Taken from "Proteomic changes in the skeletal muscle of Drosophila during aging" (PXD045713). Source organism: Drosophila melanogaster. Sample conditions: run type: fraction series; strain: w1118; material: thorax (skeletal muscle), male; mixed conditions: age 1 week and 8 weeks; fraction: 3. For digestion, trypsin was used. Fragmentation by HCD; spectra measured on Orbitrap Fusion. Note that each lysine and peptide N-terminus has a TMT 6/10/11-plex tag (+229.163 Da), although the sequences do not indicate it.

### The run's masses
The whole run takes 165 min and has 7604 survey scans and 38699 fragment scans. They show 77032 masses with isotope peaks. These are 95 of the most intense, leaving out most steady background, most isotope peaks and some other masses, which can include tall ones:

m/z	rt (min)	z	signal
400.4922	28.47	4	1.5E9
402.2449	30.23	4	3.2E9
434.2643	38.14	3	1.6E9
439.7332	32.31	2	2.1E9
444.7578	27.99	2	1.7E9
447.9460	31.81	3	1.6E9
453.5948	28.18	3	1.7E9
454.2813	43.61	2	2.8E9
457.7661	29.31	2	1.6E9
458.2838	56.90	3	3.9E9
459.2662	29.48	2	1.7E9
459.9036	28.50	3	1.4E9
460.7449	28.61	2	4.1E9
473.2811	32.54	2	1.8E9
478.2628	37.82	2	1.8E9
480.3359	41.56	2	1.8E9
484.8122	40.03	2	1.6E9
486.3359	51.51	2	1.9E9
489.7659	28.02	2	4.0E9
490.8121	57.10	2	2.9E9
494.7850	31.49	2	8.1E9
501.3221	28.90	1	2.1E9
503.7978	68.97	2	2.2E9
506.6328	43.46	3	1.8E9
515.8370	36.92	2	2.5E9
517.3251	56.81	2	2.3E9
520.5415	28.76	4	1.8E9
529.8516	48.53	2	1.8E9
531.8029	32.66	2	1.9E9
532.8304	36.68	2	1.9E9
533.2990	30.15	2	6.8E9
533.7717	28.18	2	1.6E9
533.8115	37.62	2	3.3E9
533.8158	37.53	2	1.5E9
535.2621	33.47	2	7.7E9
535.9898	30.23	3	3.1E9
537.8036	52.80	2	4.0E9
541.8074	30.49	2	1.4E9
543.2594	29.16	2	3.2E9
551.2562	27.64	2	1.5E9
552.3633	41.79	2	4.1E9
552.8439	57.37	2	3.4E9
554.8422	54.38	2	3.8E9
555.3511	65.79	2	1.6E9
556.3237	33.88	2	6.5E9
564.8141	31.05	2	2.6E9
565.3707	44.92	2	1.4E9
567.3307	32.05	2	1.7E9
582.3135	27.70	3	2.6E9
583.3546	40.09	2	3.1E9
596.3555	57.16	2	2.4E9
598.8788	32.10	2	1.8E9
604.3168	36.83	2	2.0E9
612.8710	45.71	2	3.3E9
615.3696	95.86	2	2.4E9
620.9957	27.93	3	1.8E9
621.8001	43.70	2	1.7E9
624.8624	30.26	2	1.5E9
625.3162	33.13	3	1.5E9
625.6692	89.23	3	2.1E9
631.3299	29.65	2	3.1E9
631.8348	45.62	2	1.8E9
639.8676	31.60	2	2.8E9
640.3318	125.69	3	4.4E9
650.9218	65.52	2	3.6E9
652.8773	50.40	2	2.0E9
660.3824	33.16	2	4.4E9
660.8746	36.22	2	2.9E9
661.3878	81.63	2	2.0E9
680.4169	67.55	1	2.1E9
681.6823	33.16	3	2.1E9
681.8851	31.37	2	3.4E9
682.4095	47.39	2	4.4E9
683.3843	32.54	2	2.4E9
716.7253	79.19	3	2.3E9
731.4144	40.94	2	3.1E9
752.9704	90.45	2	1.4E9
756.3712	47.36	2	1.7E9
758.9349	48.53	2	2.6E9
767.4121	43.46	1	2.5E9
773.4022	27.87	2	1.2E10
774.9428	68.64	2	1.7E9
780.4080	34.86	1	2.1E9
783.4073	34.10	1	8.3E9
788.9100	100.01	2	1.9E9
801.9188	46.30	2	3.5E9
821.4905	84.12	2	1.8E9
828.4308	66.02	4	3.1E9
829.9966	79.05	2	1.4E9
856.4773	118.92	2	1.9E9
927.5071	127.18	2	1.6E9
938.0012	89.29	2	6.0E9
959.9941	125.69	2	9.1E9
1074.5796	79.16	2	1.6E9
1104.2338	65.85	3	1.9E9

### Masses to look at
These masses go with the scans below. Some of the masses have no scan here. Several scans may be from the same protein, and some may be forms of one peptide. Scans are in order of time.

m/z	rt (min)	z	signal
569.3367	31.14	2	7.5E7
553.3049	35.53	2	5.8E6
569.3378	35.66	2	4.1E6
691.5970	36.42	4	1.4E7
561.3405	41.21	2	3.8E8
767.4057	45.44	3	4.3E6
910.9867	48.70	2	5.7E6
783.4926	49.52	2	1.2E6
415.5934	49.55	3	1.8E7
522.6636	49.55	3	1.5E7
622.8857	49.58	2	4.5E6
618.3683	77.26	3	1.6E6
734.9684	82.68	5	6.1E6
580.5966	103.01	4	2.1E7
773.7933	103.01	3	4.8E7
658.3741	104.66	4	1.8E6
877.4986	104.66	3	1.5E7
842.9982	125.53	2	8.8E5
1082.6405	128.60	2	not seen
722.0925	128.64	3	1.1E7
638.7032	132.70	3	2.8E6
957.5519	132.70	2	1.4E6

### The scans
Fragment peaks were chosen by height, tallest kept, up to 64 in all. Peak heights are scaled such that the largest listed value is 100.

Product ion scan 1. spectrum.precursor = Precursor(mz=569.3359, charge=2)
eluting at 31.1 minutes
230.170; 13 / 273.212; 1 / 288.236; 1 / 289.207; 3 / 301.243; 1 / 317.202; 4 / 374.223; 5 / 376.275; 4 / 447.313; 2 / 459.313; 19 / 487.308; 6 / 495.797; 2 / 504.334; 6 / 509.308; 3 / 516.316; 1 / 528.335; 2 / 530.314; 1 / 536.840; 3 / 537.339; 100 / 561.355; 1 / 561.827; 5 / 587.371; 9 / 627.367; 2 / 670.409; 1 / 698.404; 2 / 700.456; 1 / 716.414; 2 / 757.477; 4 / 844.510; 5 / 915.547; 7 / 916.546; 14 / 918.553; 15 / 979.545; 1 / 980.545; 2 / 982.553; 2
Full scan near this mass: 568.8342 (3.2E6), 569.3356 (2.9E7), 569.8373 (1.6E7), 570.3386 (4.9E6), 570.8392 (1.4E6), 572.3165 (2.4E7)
Candidates, best first:
#1 SGIM(+15.99)GAK (99%)
Fragment annotation: 376.28: y1, 447.31: y2, 504.33: y3, 317.20: b1, 374.22: b2, 487.31: b3, 587.37: y4-CH4SO, 700.46: y5-CH4SO, 757.48: y6-CH4SO, 627.37: b5-CH4SO, 698.40: b6-CH4SO, 289.21: a1, 459.31: a3, 537.34: precursor-CH4SO^2, 230.17: whole tag

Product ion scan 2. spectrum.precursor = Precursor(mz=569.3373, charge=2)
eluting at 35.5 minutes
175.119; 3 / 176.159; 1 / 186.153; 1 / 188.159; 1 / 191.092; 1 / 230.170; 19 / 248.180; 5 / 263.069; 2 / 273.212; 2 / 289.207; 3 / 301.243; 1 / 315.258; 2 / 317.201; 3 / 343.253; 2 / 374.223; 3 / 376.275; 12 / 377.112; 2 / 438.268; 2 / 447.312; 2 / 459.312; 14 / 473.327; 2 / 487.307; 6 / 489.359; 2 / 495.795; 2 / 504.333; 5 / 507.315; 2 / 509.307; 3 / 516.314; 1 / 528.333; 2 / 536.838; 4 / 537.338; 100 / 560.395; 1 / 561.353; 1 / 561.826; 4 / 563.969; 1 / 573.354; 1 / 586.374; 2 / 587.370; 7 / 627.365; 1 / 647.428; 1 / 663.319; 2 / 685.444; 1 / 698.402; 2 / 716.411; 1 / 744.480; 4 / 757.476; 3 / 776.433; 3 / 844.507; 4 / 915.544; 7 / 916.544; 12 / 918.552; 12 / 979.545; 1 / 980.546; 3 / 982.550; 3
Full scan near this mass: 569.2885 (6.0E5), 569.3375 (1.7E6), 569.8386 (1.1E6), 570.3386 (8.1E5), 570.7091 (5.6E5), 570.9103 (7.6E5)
The same precursor as scan 1, but 4 min later. Recurring here: scan 1's b1, b2, b3, y1, y2 and y3.
Candidates, best first:
#1 SGIM(+15.99)GAK (99%)
Fragment annotation: 376.28: y1, 447.31: y2, 504.33: y3, 317.20: b1, 374.22: b2, 487.31: b3, 587.37: y4-CH4SO, 757.48: y6-CH4SO, 627.37: b5-CH4SO, 698.40: b6-CH4SO, 289.21: a1, 459.31: a3, 537.34: precursor-CH4SO^2, 230.17: whole tag

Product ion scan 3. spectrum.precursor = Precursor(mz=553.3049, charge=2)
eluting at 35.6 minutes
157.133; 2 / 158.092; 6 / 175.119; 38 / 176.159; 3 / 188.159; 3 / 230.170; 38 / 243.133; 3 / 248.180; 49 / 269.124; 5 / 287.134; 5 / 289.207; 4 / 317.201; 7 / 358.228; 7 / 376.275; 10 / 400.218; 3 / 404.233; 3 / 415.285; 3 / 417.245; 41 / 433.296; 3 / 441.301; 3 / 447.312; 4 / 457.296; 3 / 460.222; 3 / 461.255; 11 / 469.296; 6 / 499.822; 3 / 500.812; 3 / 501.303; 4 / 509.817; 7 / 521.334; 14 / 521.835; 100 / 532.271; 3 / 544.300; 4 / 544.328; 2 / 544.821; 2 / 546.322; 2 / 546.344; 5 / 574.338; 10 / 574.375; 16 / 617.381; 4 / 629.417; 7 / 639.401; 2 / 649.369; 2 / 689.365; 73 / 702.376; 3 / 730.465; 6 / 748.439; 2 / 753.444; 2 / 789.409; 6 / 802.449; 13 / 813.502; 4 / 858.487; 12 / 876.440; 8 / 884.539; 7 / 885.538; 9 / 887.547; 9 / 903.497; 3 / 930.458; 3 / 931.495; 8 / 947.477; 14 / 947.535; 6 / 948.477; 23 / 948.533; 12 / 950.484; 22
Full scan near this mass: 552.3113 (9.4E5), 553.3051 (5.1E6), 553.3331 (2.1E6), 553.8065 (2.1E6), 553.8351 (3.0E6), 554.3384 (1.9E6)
Candidates, best first:
#1 SSGIDLER (99%)
Fragment annotation: 175.12: y1, 417.25: y3, 532.27: y4, 702.38: y6, 789.41: y7, 317.20: b1, 404.23: b2, 461.26: b3, 574.34: b4, 689.37: b5, 802.45: b6, 931.50: b7, 158.09: y1-NH3, 287.13: y2-NH3, 400.22: y3-NH3, 289.21: a1, 546.34: a4, 903.50: a7, 544.30: precursor-H2O^2, 230.17: whole tag

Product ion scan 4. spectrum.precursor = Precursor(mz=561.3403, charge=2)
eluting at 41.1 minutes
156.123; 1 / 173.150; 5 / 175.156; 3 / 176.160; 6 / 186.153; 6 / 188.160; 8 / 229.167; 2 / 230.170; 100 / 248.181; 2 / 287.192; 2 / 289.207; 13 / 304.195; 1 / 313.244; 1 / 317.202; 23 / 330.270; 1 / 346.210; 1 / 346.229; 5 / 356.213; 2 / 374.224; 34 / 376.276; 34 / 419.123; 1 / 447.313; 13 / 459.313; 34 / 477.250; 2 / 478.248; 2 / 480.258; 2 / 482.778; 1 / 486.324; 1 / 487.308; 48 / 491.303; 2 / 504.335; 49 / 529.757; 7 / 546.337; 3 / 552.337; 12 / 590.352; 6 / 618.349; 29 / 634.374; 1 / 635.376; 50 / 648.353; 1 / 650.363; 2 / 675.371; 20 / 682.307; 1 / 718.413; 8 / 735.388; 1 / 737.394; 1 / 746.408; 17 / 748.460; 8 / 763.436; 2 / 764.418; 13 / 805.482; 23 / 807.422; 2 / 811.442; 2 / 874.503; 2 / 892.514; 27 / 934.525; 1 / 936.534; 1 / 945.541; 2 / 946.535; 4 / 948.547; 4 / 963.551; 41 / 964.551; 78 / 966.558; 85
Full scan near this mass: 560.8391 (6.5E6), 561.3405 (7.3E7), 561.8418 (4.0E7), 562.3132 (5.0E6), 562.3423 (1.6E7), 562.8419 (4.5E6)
Relative to scan 1, the neutral mass is about 15.99 Da lighter. The peaks in common include that scan's b1, b2, b3, y1, y2 and y3.
Candidates, best first:
#1 SGIMGAK (99%)
Fragment annotation: 376.28: y1, 447.31: y2, 504.34: y3, 635.38: y4, 748.46: y5, 805.48: y6, 317.20: b1, 374.22: b2, 487.31: b3, 618.35: b4, 675.37: b5, 746.41: b6, 486.32: y3-H2O, 356.21: b2-H2O, 289.21: a1, 346.23: a2, 459.31: a3, 590.35: a4, 718.41: a6, 552.34: precursor-H2O^2, 230.17: whole tag

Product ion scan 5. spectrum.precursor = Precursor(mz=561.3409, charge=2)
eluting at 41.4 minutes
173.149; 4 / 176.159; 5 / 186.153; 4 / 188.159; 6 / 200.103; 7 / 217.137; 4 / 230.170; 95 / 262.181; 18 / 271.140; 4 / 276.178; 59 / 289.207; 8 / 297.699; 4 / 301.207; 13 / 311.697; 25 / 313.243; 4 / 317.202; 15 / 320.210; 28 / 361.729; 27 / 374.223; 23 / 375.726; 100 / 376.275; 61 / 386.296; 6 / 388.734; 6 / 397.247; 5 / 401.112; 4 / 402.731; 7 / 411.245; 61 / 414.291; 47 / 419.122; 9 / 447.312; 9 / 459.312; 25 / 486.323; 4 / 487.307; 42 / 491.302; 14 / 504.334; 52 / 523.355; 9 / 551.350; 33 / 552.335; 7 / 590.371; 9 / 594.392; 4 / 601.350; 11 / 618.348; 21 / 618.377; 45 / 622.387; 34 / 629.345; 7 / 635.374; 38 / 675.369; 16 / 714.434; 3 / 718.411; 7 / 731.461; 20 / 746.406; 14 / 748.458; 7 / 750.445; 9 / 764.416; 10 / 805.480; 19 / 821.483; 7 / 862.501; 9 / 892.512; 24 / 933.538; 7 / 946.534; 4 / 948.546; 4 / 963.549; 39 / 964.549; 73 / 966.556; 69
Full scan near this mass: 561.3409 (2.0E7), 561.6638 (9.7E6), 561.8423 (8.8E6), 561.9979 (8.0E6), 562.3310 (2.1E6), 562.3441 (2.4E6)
The same precursor as scan 4 and at about the same time. Shared peaks include scan 4's b5, b6, y1, y2, y3, y4, y5 and y6.
Candidates, best first:
#1 SGIMGAK (99%)
Fragment annotation: 376.28: y1, 447.31: y2, 504.33: y3, 635.37: y4, 748.46: y5, 805.48: y6, 317.20: b1, 374.22: b2, 487.31: b3, 618.35: b4, 675.37: b5, 746.41: b6, 486.32: y3-H2O, 289.21: a1, 459.31: a3, 718.41: a6, 552.34: precursor-H2O^2, 230.17: whole tag
Probably mixed in: ALHAQAMINQK, 3+, precursor 561.66. Ions: 414.29: b2, 551.35: b3, 618.38: y3, 622.39: b4, 731.46: y4, 750.45: b5, 821.48: b6, 862.50: y5, 933.54: y6

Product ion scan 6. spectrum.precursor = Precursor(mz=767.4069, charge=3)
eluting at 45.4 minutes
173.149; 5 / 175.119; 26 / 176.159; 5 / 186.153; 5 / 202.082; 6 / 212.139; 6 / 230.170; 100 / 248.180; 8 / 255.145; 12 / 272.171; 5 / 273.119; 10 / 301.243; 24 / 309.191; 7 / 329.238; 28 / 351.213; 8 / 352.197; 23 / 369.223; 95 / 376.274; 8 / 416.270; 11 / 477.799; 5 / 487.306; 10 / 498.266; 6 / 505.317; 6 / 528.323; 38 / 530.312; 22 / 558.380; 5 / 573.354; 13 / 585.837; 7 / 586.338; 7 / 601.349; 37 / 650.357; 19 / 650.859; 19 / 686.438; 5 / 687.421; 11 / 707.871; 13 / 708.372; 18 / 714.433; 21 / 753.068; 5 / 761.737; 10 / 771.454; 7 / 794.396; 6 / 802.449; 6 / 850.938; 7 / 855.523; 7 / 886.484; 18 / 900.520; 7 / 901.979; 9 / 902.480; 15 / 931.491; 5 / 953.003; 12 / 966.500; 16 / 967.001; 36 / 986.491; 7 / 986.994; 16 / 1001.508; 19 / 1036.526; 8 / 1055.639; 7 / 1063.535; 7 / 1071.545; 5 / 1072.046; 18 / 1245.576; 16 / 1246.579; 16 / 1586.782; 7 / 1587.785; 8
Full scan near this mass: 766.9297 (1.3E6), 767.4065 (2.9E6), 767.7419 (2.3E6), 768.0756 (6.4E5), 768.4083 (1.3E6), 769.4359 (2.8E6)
Candidates, best first:
#1 VSNALGDDEDTVKEPPR (99%)
Fragment annotation: 175.12: y1, 272.17: y2, 369.22: y3, 498.27: y4, 855.52: y5, 477.80: y6^2, 1055.64: y7, 528.32: y7^2, 585.84: y8^2, 650.36: y9^2, 707.87: y10^2, 1586.78: y12, 986.49: y16^2, 329.24: b1, 416.27: b2, 530.31: b3, 601.35: b4, 714.43: b5, 771.45: b6, 886.48: b7, 1001.51: b8, 1245.58: b10, 901.98: b13^2, 966.50: b14^2, 255.15: y2-NH3, 351.21: y3-H2O, 352.20: y3-NH3, 301.24: a1, 573.35: a4, 686.44: a5, 761.74: precursor-NH3^3, 202.08: int(SN), 273.12: int(SNA), 487.31: int(KE), 558.38: int(TVK), 687.42: int(TVKE), 230.17: whole tag, 586.34: y8^2 M+1, 650.86: y9^2 M+1, 708.37: y10^2 M+1, 902.48: b13^2 M+1, 967.00: b14^2 M+1, 1246.58: b10 M+1, 1587.79: y12 M+1

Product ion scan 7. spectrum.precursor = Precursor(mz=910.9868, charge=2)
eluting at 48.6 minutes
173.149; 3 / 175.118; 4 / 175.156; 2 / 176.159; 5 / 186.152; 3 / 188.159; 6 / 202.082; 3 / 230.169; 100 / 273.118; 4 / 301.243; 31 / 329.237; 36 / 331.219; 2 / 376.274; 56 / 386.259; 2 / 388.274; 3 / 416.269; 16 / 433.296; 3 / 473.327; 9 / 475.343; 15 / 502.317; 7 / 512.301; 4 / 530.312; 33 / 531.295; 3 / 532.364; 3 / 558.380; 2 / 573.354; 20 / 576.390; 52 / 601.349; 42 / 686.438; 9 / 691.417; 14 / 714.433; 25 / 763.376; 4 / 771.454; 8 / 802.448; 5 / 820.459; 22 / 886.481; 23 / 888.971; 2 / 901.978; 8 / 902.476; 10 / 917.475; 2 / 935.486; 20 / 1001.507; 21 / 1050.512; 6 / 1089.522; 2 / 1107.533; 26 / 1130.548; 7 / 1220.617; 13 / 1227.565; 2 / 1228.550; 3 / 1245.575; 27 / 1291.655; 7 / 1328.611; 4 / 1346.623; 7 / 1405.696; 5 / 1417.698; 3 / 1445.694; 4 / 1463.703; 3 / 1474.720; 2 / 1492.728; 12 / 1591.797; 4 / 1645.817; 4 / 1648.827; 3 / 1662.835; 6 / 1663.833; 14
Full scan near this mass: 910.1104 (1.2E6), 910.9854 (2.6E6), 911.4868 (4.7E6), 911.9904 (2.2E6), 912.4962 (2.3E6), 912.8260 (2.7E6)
Compared with scan 6, the neutral mass is about 479.24 Da lighter. Recurring here: scan 6's b2, b3, b4, b5, b6, b7, b8 and b10. Shifted by that mass: that scan's y5 to 376.27 (y1 here), y7 to 576.39 (y3 here), y12 to 1107.53 (y8 here).
Candidates, best first:
#1 VSNALGDDEDTVK (99%)
Fragment annotation: 376.27: y1, 475.34: y2, 576.39: y3, 691.42: y4, 820.46: y5, 935.49: y6, 1050.51: y7, 1107.53: y8, 1220.62: y9, 1291.66: y10, 1405.70: y11, 1492.73: y12, 329.24: b1, 416.27: b2, 530.31: b3, 601.35: b4, 714.43: b5, 771.45: b6, 886.48: b7, 1001.51: b8, 1130.55: b9, 1245.58: b10, 1346.62: b11, 1445.69: b12, 558.38: y3-H2O, 802.45: y5-H2O, 917.48: y6-H2O, 1089.52: y8-H2O, 1474.72: y12-H2O, 512.30: b3-H2O, 1227.57: b10-H2O, 1228.55: b10-NH3, 1328.61: b11-H2O, 301.24: a1, 388.27: a2, 502.32: a3, 573.35: a4, 686.44: a5, 1417.70: a12, 901.98: precursor-H2O^2, 902.48: precursor-NH3^2, 202.08: int(SN), 273.12: int(SNA), 230.17: whole tag

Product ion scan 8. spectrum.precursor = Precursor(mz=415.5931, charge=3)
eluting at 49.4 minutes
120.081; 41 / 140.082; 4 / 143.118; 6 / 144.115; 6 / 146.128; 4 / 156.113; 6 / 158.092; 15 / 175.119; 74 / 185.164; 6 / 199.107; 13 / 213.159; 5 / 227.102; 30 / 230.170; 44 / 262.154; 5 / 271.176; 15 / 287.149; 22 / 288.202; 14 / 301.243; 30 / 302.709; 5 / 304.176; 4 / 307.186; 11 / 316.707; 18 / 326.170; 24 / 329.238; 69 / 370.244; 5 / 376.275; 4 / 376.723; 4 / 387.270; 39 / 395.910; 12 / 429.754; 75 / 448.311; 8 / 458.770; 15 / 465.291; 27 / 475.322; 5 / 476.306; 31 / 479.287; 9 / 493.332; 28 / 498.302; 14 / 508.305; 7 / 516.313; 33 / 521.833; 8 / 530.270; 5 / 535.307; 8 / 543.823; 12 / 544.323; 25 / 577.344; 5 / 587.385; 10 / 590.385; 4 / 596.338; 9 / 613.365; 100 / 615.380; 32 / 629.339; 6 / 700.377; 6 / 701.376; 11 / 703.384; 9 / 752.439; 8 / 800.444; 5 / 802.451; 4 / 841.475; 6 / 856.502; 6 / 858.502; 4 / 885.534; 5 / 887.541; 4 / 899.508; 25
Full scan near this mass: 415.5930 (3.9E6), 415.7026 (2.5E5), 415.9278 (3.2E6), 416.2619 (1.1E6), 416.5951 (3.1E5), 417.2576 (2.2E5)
Candidates, best first:
#1 VFRPEVIR (99%)
Fragment annotation: 175.12: y1, 288.20: y2, 387.27: y3, 516.31: y4, 613.37: y5, 307.19: y5^2, 458.77: y7^2, 329.24: b1, 476.31: b2, 316.71: b3^2, 858.50: b5, 429.75: b5^2, 479.29: b6^2, 158.09: y1-NH3, 271.18: y2-NH3, 370.24: y3-NH3, 498.30: y4-H2O, 596.34: y5-NH3, 752.44: y6-NH3, 376.72: y6-NH3^2, 899.51: y7-NH3, 615.38: b3-NH3, 841.48: b5-NH3, 301.24: a1, 448.31: a2, 185.16: int(VI-CO), 199.11: int(PE-CO), 213.16: int(VI), 227.10: int(PE), 304.18: int(FR), 326.17: int(PEV), 530.27: int(FRPE), 120.08: F immonium, 230.17: whole tag

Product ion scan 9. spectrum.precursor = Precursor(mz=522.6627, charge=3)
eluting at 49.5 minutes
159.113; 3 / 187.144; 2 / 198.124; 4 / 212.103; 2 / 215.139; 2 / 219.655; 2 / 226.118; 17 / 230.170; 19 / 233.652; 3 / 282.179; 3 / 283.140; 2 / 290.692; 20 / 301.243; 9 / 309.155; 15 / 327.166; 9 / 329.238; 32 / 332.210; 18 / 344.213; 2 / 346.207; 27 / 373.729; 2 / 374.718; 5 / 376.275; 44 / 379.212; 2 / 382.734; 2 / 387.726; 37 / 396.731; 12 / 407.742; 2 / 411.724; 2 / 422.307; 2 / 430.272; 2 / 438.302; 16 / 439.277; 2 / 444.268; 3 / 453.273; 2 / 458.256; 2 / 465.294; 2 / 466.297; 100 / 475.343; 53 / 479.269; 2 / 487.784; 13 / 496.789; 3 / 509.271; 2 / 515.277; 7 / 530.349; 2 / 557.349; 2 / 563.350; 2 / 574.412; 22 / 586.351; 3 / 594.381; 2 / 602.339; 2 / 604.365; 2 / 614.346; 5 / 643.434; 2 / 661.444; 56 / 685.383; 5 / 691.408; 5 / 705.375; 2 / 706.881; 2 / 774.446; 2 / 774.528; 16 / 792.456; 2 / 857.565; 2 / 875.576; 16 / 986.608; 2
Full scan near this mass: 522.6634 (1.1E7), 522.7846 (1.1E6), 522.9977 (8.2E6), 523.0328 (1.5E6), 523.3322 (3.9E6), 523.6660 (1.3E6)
Candidates, best first:
#1 VHPQTLSVVK (99%)
Fragment annotation: 376.28: y1, 475.34: y2, 574.41: y3, 661.44: y4, 774.53: y5, 875.58: y6, 329.24: b1, 466.30: b2, 233.65: b2^2, 563.35: b3, 282.18: b3^2, 691.41: b4, 346.21: b4^2, 792.46: b5, 396.73: b5^2, 453.27: b6^2, 496.79: b7^2, 643.43: y4-H2O, 857.57: y6-H2O, 986.61: y7-NH3, 774.45: b5-H2O, 387.73: b5-H2O^2, 444.27: b6-H2O^2, 487.78: b7-H2O^2, 301.24: a1, 438.30: a2, 187.14: int(TL-CO), 198.12: int(PQ-CO), 215.14: int(TL), 226.12: int(PQ), 309.16: int(PQT-H2O), 327.17: int(PQT), 230.17: whole tag

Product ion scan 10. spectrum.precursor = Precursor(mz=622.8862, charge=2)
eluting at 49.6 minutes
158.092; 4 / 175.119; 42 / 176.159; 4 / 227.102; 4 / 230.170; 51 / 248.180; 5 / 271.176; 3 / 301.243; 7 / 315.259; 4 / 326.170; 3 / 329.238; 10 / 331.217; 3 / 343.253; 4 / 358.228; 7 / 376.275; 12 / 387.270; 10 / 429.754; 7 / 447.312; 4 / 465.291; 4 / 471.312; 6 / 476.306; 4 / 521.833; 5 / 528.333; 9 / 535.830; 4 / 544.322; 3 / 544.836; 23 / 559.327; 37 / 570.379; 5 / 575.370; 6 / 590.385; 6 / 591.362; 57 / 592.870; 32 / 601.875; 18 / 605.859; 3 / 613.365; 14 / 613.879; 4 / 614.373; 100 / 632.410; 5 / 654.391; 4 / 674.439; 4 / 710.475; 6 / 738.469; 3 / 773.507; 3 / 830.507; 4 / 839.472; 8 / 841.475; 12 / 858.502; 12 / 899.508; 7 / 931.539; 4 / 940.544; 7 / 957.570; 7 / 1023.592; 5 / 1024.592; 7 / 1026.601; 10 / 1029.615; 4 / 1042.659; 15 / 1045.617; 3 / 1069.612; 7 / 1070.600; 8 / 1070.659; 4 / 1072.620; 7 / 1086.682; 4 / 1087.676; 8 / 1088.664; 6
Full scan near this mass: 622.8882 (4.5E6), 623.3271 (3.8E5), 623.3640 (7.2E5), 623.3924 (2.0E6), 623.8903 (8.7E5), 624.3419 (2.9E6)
Same neutral mass as scan 8, at another charge and at about the same time. The peaks in common include scan 8's b1, b2, b5, b5^2, y1, y3 and y5.
Candidates, best first:
#1 VFRPEVIR (95%)
Fragment annotation: 175.12: y1, 387.27: y3, 613.37: y5, 329.24: b1, 476.31: b2, 632.41: b3, 858.50: b5, 429.75: b5^2, 957.57: b6, 1070.66: b7, 535.83: b7^2, 158.09: y1-NH3, 271.18: y2-NH3, 899.51: y7-NH3, 841.48: b5-NH3, 940.54: b6-NH3, 301.24: a1, 830.51: a5, 1042.66: a7, 613.88: precursor-H2O^2, 614.37: precursor-NH3^2, 326.17: int(PEV), 230.17: whole tag

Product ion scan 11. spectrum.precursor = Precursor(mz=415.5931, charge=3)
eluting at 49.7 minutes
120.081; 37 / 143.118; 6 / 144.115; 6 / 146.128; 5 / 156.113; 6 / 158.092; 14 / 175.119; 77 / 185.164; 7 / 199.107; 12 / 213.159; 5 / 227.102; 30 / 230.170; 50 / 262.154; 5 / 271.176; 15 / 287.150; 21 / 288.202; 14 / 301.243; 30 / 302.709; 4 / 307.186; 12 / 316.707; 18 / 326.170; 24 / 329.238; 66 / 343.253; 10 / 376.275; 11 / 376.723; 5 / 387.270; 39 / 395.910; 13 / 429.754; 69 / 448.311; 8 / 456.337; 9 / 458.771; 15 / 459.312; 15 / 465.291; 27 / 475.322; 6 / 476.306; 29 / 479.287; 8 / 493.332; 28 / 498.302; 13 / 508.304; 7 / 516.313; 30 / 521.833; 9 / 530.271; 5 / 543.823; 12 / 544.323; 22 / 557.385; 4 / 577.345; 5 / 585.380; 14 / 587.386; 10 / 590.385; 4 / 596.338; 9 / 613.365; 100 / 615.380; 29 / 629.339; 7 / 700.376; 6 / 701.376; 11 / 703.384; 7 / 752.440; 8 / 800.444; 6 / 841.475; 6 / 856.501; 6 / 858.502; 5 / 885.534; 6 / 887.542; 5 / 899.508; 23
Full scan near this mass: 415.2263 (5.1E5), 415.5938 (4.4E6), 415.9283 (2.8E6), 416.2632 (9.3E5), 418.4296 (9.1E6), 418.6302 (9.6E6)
Same precursor as scan 8 and at about the same time. Recurring here: that scan's b6^2, y1, y2, y3, y4, y5, y5^2 and y7^2.
Candidates, best first:
#1 VFRPEVIR (99%)
Fragment annotation: 175.12: y1, 288.20: y2, 387.27: y3, 516.31: y4, 613.37: y5, 307.19: y5^2, 458.77: y7^2, 329.24: b1, 476.31: b2, 316.71: b3^2, 858.50: b5, 429.75: b5^2, 479.29: b6^2, 158.09: y1-NH3, 271.18: y2-NH3, 498.30: y4-H2O, 596.34: y5-NH3, 752.44: y6-NH3, 376.72: y6-NH3^2, 899.51: y7-NH3, 615.38: b3-NH3, 841.48: b5-NH3, 301.24: a1, 448.31: a2, 185.16: int(VI-CO), 199.11: int(PE-CO), 213.16: int(VI), 227.10: int(PE), 326.17: int(PEV), 530.27: int(FRPE), 120.08: F immonium, 230.17: whole tag

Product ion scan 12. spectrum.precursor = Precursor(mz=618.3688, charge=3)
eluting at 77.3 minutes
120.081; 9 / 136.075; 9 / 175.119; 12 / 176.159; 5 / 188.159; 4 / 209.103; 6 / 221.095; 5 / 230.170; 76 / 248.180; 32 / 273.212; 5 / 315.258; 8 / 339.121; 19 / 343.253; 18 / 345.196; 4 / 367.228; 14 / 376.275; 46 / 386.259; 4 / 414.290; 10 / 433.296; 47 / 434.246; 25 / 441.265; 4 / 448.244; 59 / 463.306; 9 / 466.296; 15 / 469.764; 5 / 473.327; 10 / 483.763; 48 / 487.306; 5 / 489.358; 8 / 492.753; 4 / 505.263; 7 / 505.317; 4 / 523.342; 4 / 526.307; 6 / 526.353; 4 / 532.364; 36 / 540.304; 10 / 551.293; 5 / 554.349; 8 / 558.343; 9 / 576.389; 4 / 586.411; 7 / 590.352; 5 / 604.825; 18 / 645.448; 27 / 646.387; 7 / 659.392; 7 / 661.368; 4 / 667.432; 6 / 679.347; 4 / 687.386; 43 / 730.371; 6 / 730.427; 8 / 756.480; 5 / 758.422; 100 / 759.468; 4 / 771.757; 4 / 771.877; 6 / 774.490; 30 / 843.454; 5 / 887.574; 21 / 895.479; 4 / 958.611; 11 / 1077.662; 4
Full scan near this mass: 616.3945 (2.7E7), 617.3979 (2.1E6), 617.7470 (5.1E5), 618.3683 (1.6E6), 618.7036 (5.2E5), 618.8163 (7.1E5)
Candidates, best first:
#1 IGSAEAHAIELVGK (99%)
Fragment annotation: 376.28: y1, 433.30: y2, 532.36: y3, 645.45: y4, 774.49: y5, 887.57: y6, 958.61: y7, 343.25: b1, 487.31: b3, 558.34: b4, 687.39: b5, 758.42: b6, 895.48: b7, 448.24: b7^2, 483.76: b8^2, 540.30: b9^2, 604.83: b10^2, 661.37: b11^2, 756.48: y5-H2O, 1077.66: y8-H2O, 315.26: a1, 659.39: a5, 730.43: a6, 209.10: int(AH), 230.17: whole tag

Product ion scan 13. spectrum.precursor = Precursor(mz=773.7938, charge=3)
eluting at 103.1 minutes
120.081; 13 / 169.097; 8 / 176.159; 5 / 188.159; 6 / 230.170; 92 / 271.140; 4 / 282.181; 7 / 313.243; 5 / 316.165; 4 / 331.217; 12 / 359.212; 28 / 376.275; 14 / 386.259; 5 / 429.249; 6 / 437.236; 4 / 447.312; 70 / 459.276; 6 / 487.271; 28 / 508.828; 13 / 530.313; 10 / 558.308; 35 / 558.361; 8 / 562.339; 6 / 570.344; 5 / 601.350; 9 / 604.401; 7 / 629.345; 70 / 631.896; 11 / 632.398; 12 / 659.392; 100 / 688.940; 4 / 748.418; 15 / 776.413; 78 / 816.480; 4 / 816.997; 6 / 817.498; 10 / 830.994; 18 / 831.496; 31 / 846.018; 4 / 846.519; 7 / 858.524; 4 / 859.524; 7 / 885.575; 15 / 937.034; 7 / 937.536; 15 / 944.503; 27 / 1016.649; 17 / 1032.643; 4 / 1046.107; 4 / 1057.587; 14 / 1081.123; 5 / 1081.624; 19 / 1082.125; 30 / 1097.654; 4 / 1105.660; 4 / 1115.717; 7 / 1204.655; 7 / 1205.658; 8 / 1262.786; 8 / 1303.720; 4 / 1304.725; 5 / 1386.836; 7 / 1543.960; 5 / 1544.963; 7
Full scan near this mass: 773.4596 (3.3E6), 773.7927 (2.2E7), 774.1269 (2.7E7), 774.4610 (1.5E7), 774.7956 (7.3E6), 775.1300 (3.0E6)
Candidates, best first:
#1 EQAAFPAIFVKPDAK (99%)
Fragment annotation: 376.28: y1, 447.31: y2, 562.34: y3, 659.39: y4, 1016.65: y5, 508.83: y5^2, 1115.72: y6, 558.36: y6^2, 1262.79: y7, 631.90: y7^2, 1543.96: y10, 846.02: y11^2, 359.21: b1, 487.27: b2, 558.31: b3, 629.35: b4, 776.41: b5, 944.50: b7, 1057.59: b8, 1204.66: b9, 1303.72: b10, 830.99: b11^2, 937.03: b13^2, 331.22: a1, 459.28: a2, 530.31: a3, 601.35: a4, 748.42: a5, 169.10: int(PA), 271.14: int(QAA), 282.18: int(PAI), 316.17: int(AFP), 429.25: int(FPAI), 570.34: int(KPD), 604.40: int(FVK), 885.58: int(PAIFVK), 120.08: F immonium, 230.17: whole tag, 632.40: y7^2 M+1, 831.50: b11^2 M+1, 846.52: y11^2 M+1, 937.54: b13^2 M+1, 1205.66: b9 M+1, 1304.73: b10 M+1, 1544.96: y10 M+1

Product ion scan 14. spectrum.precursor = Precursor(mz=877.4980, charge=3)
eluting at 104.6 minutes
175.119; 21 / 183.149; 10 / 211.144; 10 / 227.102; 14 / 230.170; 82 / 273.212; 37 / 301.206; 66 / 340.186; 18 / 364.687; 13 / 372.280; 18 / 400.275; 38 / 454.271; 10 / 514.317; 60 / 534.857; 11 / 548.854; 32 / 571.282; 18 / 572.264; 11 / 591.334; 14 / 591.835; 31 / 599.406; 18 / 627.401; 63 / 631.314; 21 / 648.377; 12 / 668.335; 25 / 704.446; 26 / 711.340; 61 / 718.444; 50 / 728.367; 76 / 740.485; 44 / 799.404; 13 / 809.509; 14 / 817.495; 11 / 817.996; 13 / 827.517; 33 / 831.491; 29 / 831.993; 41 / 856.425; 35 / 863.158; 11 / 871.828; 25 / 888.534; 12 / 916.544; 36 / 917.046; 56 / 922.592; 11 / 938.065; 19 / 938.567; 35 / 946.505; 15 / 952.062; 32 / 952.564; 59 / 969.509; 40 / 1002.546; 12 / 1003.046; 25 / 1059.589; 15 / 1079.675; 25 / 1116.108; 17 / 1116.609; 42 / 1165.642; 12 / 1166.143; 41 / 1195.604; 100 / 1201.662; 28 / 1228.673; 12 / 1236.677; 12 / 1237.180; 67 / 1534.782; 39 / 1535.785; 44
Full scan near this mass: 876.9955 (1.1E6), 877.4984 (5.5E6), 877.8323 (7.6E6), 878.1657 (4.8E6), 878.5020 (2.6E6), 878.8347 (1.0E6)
Candidates, best first:
#1 AVNIISIRPLEPELGAPPGTGSGR (99%)
Fragment annotation: 175.12: y1, 631.31: y7, 728.37: y8, 364.69: y8^2, 799.40: y9, 856.43: y10, 969.51: y11, 1195.60: y13, 1534.78: y16, 1002.55: y20^2, 1116.11: y22^2, 1165.64: y23^2, 301.21: b1, 400.28: b2, 514.32: b3, 627.40: b4, 740.49: b5, 827.52: b6, 548.85: b8^2, 718.44: b11^2, 831.49: b13^2, 916.54: b15^2, 952.06: b16^2, 711.34: y8-NH3, 809.51: b6-H2O, 922.59: b7-H2O, 1079.68: b8-NH3, 273.21: a1, 372.28: a2, 599.41: a4, 871.83: precursor-NH3^3, 183.15: int(PL-CO), 211.14: int(PL), 227.10: int(EP), 340.19: int(PLE), 230.17: whole tag, 831.99: b13^2 M+1, 917.05: b15^2 M+1, 952.56: b16^2 M+1, 1003.05: y20^2 M+1, 1116.61: y22^2 M+1, 1535.79: y16 M+1

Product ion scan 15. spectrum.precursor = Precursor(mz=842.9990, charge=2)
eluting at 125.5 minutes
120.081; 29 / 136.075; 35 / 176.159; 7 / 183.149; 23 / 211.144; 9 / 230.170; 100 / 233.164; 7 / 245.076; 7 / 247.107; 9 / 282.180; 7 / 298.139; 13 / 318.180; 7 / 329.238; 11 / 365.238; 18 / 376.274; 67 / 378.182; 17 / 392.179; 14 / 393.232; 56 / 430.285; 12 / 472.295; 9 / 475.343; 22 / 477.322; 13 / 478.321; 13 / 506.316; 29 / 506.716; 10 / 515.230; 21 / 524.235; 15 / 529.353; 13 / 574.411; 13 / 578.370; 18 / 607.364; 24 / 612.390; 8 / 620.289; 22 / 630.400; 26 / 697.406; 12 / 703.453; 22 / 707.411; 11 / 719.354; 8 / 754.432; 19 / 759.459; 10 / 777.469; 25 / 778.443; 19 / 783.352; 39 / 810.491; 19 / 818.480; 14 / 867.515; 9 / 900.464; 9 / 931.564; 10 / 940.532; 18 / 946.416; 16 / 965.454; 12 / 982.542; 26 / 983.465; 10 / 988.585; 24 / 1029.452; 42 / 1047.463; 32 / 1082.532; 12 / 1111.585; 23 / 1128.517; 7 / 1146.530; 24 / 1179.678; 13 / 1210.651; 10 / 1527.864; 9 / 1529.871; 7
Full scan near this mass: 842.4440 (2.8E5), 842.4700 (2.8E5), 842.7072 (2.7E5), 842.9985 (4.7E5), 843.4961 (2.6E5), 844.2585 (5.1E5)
Candidates, best first:
#1 YITFLDEVVK (99%)
Fragment annotation: 376.27: y1, 475.34: y2, 574.41: y3, 703.45: y4, 818.48: y5, 931.56: y6, 1179.68: y8, 393.23: b1, 506.32: b2, 607.36: b3, 754.43: b4, 867.52: b5, 982.54: b6, 1111.59: b7, 1210.65: b8, 365.24: a1, 478.32: a2, 120.08: F immonium, 136.08: Y immonium, 230.17: whole tag

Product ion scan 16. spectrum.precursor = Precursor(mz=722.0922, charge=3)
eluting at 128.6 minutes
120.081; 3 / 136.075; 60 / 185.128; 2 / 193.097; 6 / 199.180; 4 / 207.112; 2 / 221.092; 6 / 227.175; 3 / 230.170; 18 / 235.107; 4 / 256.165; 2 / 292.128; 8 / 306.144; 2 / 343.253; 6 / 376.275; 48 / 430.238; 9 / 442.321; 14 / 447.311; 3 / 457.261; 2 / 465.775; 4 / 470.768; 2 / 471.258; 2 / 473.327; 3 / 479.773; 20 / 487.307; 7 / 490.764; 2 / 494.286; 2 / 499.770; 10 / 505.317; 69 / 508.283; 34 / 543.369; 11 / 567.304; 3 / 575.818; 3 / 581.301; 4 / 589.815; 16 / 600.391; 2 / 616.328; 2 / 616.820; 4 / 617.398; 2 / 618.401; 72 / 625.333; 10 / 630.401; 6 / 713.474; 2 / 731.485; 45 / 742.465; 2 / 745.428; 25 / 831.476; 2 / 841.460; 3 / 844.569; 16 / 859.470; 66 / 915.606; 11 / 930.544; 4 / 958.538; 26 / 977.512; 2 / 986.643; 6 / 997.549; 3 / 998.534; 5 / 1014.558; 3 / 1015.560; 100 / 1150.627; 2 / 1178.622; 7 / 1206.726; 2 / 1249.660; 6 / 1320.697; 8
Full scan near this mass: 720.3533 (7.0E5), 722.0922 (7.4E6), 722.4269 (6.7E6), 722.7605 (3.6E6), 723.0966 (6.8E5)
Candidates, best first:
#1 LVTSDNVGYAALLLEK (99%)
Fragment annotation: 376.28: y1, 505.32: y2, 618.40: y3, 731.49: y4, 844.57: y5, 915.61: y6, 986.64: y7, 1206.73: y9, 343.25: b1, 442.32: b2, 543.37: b3, 630.40: b4, 745.43: b5, 859.47: b6, 958.54: b7, 1015.56: b8, 1178.62: b9, 1249.66: b10, 1320.70: b11, 487.31: y2-H2O, 600.39: y3-H2O, 713.47: y4-H2O, 841.46: b6-H2O, 997.55: b8-H2O, 998.53: b8-NH3, 831.48: a6, 930.54: a7, 1150.63: a9, 185.13: int(AL), 193.10: int(GY-CO), 199.18: int(LL-CO), 207.11: int(YA-CO), 221.09: int(GY), 227.18: int(LL), 235.11: int(YA), 256.17: int(AAL), 292.13: int(GYA), 306.14: int(YAA), 136.08: Y immonium, 230.17: whole tag

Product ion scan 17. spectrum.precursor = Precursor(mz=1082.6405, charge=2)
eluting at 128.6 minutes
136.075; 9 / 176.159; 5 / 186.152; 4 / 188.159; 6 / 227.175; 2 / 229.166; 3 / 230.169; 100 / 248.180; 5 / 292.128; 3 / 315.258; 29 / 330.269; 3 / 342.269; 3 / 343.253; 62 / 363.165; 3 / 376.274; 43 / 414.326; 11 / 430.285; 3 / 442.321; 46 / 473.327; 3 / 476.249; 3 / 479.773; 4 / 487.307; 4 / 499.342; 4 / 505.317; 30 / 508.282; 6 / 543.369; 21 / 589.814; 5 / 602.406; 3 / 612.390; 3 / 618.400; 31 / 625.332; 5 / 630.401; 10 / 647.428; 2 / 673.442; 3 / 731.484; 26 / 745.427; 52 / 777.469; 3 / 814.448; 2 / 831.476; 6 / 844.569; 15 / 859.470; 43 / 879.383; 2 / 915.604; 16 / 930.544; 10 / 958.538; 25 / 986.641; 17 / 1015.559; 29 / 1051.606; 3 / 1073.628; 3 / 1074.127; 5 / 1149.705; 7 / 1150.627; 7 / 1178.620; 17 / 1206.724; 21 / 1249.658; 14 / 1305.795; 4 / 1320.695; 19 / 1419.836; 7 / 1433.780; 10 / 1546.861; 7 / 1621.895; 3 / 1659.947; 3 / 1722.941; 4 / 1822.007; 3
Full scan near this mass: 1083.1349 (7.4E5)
The same neutral mass as scan 16, in a different charge state and at about the same time. Recurring here: that scan's y1, y2, y3, y4, y5, y6, y7 and y9.
Candidates, best first:
#1 LVTSDNVGYAALLLEK (90%)
Fragment annotation: 376.27: y1, 505.32: y2, 618.40: y3, 731.48: y4, 844.57: y5, 915.60: y6, 986.64: y7, 1149.71: y8, 1206.72: y9, 1305.80: y10, 1419.84: y11, 1621.90: y13, 1722.94: y14, 1822.01: y15, 343.25: b1, 442.32: b2, 543.37: b3, 630.40: b4, 745.43: b5, 859.47: b6, 958.54: b7, 1015.56: b8, 1178.62: b9, 1249.66: b10, 1320.70: b11, 1433.78: b12, 1546.86: b13, 1659.95: b14, 487.31: y2-H2O, 612.39: b4-H2O, 315.26: a1, 414.33: a2, 602.41: a4, 831.48: a6, 930.54: a7, 1150.63: a9, 1073.63: precursor-H2O^2, 1074.13: precursor-NH3^2, 227.18: int(LL), 292.13: int(GYA), 363.17: int(GYAA), 136.08: Y immonium, 230.17: whole tag

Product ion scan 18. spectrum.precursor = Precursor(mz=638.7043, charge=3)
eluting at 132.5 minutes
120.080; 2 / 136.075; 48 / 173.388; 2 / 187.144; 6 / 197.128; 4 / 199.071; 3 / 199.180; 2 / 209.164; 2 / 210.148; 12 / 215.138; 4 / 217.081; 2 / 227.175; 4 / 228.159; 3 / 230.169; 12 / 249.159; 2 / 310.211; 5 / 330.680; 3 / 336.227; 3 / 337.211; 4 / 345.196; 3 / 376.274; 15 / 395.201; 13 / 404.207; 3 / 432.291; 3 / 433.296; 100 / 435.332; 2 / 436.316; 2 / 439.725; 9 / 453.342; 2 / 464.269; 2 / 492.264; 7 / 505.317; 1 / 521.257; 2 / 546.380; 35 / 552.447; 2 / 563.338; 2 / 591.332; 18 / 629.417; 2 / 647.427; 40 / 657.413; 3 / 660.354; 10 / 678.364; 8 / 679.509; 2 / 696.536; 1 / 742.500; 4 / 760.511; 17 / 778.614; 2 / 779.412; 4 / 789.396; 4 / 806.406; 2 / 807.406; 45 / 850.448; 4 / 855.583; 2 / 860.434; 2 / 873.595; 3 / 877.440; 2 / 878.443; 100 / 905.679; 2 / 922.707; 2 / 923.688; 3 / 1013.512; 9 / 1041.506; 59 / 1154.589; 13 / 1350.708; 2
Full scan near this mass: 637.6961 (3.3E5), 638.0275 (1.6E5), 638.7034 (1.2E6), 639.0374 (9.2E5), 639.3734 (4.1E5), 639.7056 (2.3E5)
Candidates, best first:
#1 DFVSEAYLLTLGK (99%)
Fragment annotation: 376.27: y1, 433.30: y2, 546.38: y3, 647.43: y4, 760.51: y5, 873.60: y6, 345.20: b1, 492.26: b2, 591.33: b3, 678.36: b4, 807.41: b5, 878.44: b6, 1041.51: b7, 1154.59: b8, 629.42: y4-H2O, 742.50: y5-H2O, 855.58: y6-H2O, 660.35: b4-H2O, 789.40: b5-H2O, 860.43: b6-H2O, 1350.71: b10-H2O, 464.27: a2, 563.34: a3, 779.41: a5, 850.45: a6, 1013.51: a7, 187.14: int(LT-CO), 197.13: int(LT-H2O), 199.07: int(SE-H2O), 199.18: int(LL-CO), 215.14: int(LT), 217.08: int(SE), 227.18: int(LL), 120.08: F immonium, 136.08: Y immonium, 230.17: whole tag

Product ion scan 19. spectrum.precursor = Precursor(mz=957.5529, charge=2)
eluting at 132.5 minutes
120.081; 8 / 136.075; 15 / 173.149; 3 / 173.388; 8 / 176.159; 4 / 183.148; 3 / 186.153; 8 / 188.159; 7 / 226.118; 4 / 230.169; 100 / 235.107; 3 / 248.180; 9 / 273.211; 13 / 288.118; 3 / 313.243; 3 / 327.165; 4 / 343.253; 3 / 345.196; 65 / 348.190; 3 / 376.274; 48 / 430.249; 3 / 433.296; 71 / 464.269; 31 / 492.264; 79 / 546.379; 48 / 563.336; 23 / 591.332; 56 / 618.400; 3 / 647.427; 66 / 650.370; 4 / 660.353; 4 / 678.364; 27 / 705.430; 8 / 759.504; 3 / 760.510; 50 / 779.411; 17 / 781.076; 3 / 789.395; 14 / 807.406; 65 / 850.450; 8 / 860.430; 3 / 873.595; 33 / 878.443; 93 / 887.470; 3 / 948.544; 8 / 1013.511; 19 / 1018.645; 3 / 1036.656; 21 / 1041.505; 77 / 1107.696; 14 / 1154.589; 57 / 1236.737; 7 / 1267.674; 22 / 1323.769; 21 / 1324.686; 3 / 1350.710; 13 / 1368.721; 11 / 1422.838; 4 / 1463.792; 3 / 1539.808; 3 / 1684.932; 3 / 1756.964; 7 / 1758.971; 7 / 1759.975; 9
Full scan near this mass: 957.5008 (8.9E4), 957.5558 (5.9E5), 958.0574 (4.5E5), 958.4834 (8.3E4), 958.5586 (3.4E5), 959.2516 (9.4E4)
Same neutral mass as scan 18, at another charge and at about the same time. Shared peaks include that scan's b7, b8, y1, y2, y3, y4, y5 and y6.
Candidates, best first:
#1 DFVSEAYLLTLGK (99%)
Fragment annotation: 376.27: y1, 433.30: y2, 546.38: y3, 647.43: y4, 760.51: y5, 873.60: y6, 1036.66: y7, 1107.70: y8, 1236.74: y9, 1323.77: y10, 1422.84: y11, 345.20: b1, 492.26: b2, 591.33: b3, 678.36: b4, 807.41: b5, 878.44: b6, 1041.51: b7, 1154.59: b8, 1267.67: b9, 1368.72: b10, 1018.65: y7-H2O, 660.35: b4-H2O, 789.40: b5-H2O, 860.43: b6-H2O, 1350.71: b10-H2O, 1463.79: b11-H2O, 464.27: a2, 563.34: a3, 650.37: a4, 779.41: a5, 850.45: a6, 1013.51: a7, 948.54: precursor-H2O^2, 235.11: int(AY), 288.12: int(SEA), 348.19: int(AYL), 120.08: F immonium, 136.08: Y immonium, 230.17: whole tag

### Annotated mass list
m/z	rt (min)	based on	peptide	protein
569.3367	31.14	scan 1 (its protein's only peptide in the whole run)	SGIM(+15.99)GAK	Glycogen debranching enzyme (C7LAB1) (rests on one peptide)
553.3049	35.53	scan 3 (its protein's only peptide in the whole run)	SSGIDLER	fry (rests on one peptide)
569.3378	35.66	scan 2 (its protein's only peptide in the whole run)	SGIM(+15.99)GAK	Glycogen debranching enzyme (C7LAB1) (rests on one peptide)
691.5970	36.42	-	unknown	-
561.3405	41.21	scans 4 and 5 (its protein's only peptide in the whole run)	SGIMGAK	Glycogen debranching enzyme (C7LAB1) (rests on one peptide)
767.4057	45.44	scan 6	VSNALGDDEDTVKEPPR	Paip1
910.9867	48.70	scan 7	VSNALGDDEDTVK	Paip1
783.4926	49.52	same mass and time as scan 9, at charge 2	VHPQTLSVVK	Gldc
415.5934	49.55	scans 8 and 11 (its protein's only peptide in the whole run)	VFRPEVIR	Gls (rests on one peptide)
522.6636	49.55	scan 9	VHPQTLSVVK	Gldc
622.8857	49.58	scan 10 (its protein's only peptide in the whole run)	VFRPEVIR	Gls (rests on one peptide)
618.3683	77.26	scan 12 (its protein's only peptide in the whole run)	IGSAEAHAIELVGK	Flo2 (rests on one peptide)
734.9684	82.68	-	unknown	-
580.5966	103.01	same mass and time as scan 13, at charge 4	EQAAFPAIFVKPDAK	Gldc
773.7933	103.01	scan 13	EQAAFPAIFVKPDAK	Gldc
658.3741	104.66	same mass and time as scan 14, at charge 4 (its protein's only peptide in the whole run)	AVNIISIRPLEPELGAPPGTGSGR	anon-35F/36A (rests on one peptide)
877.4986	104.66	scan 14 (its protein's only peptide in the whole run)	AVNIISIRPLEPELGAPPGTGSGR	anon-35F/36A (rests on one peptide)
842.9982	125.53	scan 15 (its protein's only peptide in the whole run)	YITFLDEVVK	Gprk2 (rests on one peptide)
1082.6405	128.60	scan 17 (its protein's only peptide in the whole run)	LVTSDNVGYAALLLEK	CDase (rests on one peptide)
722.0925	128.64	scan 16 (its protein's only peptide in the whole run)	LVTSDNVGYAALLLEK	CDase (rests on one peptide)
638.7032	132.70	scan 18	DFVSEAYLLTLGK	Cyfip
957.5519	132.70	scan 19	DFVSEAYLLTLGK	Cyfip

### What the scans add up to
- Scans 6 and 7: 2 peptides of SD01637p (Paip1, Q7K581). These scans cover residues 477-493 of its 559 residues.
- Scans 9 and 13: 2 peptides of Glycine cleavage system P protein (Gldc, Q9VH09). These scans cover residues 199-208 and 943-957 of its 985 residues.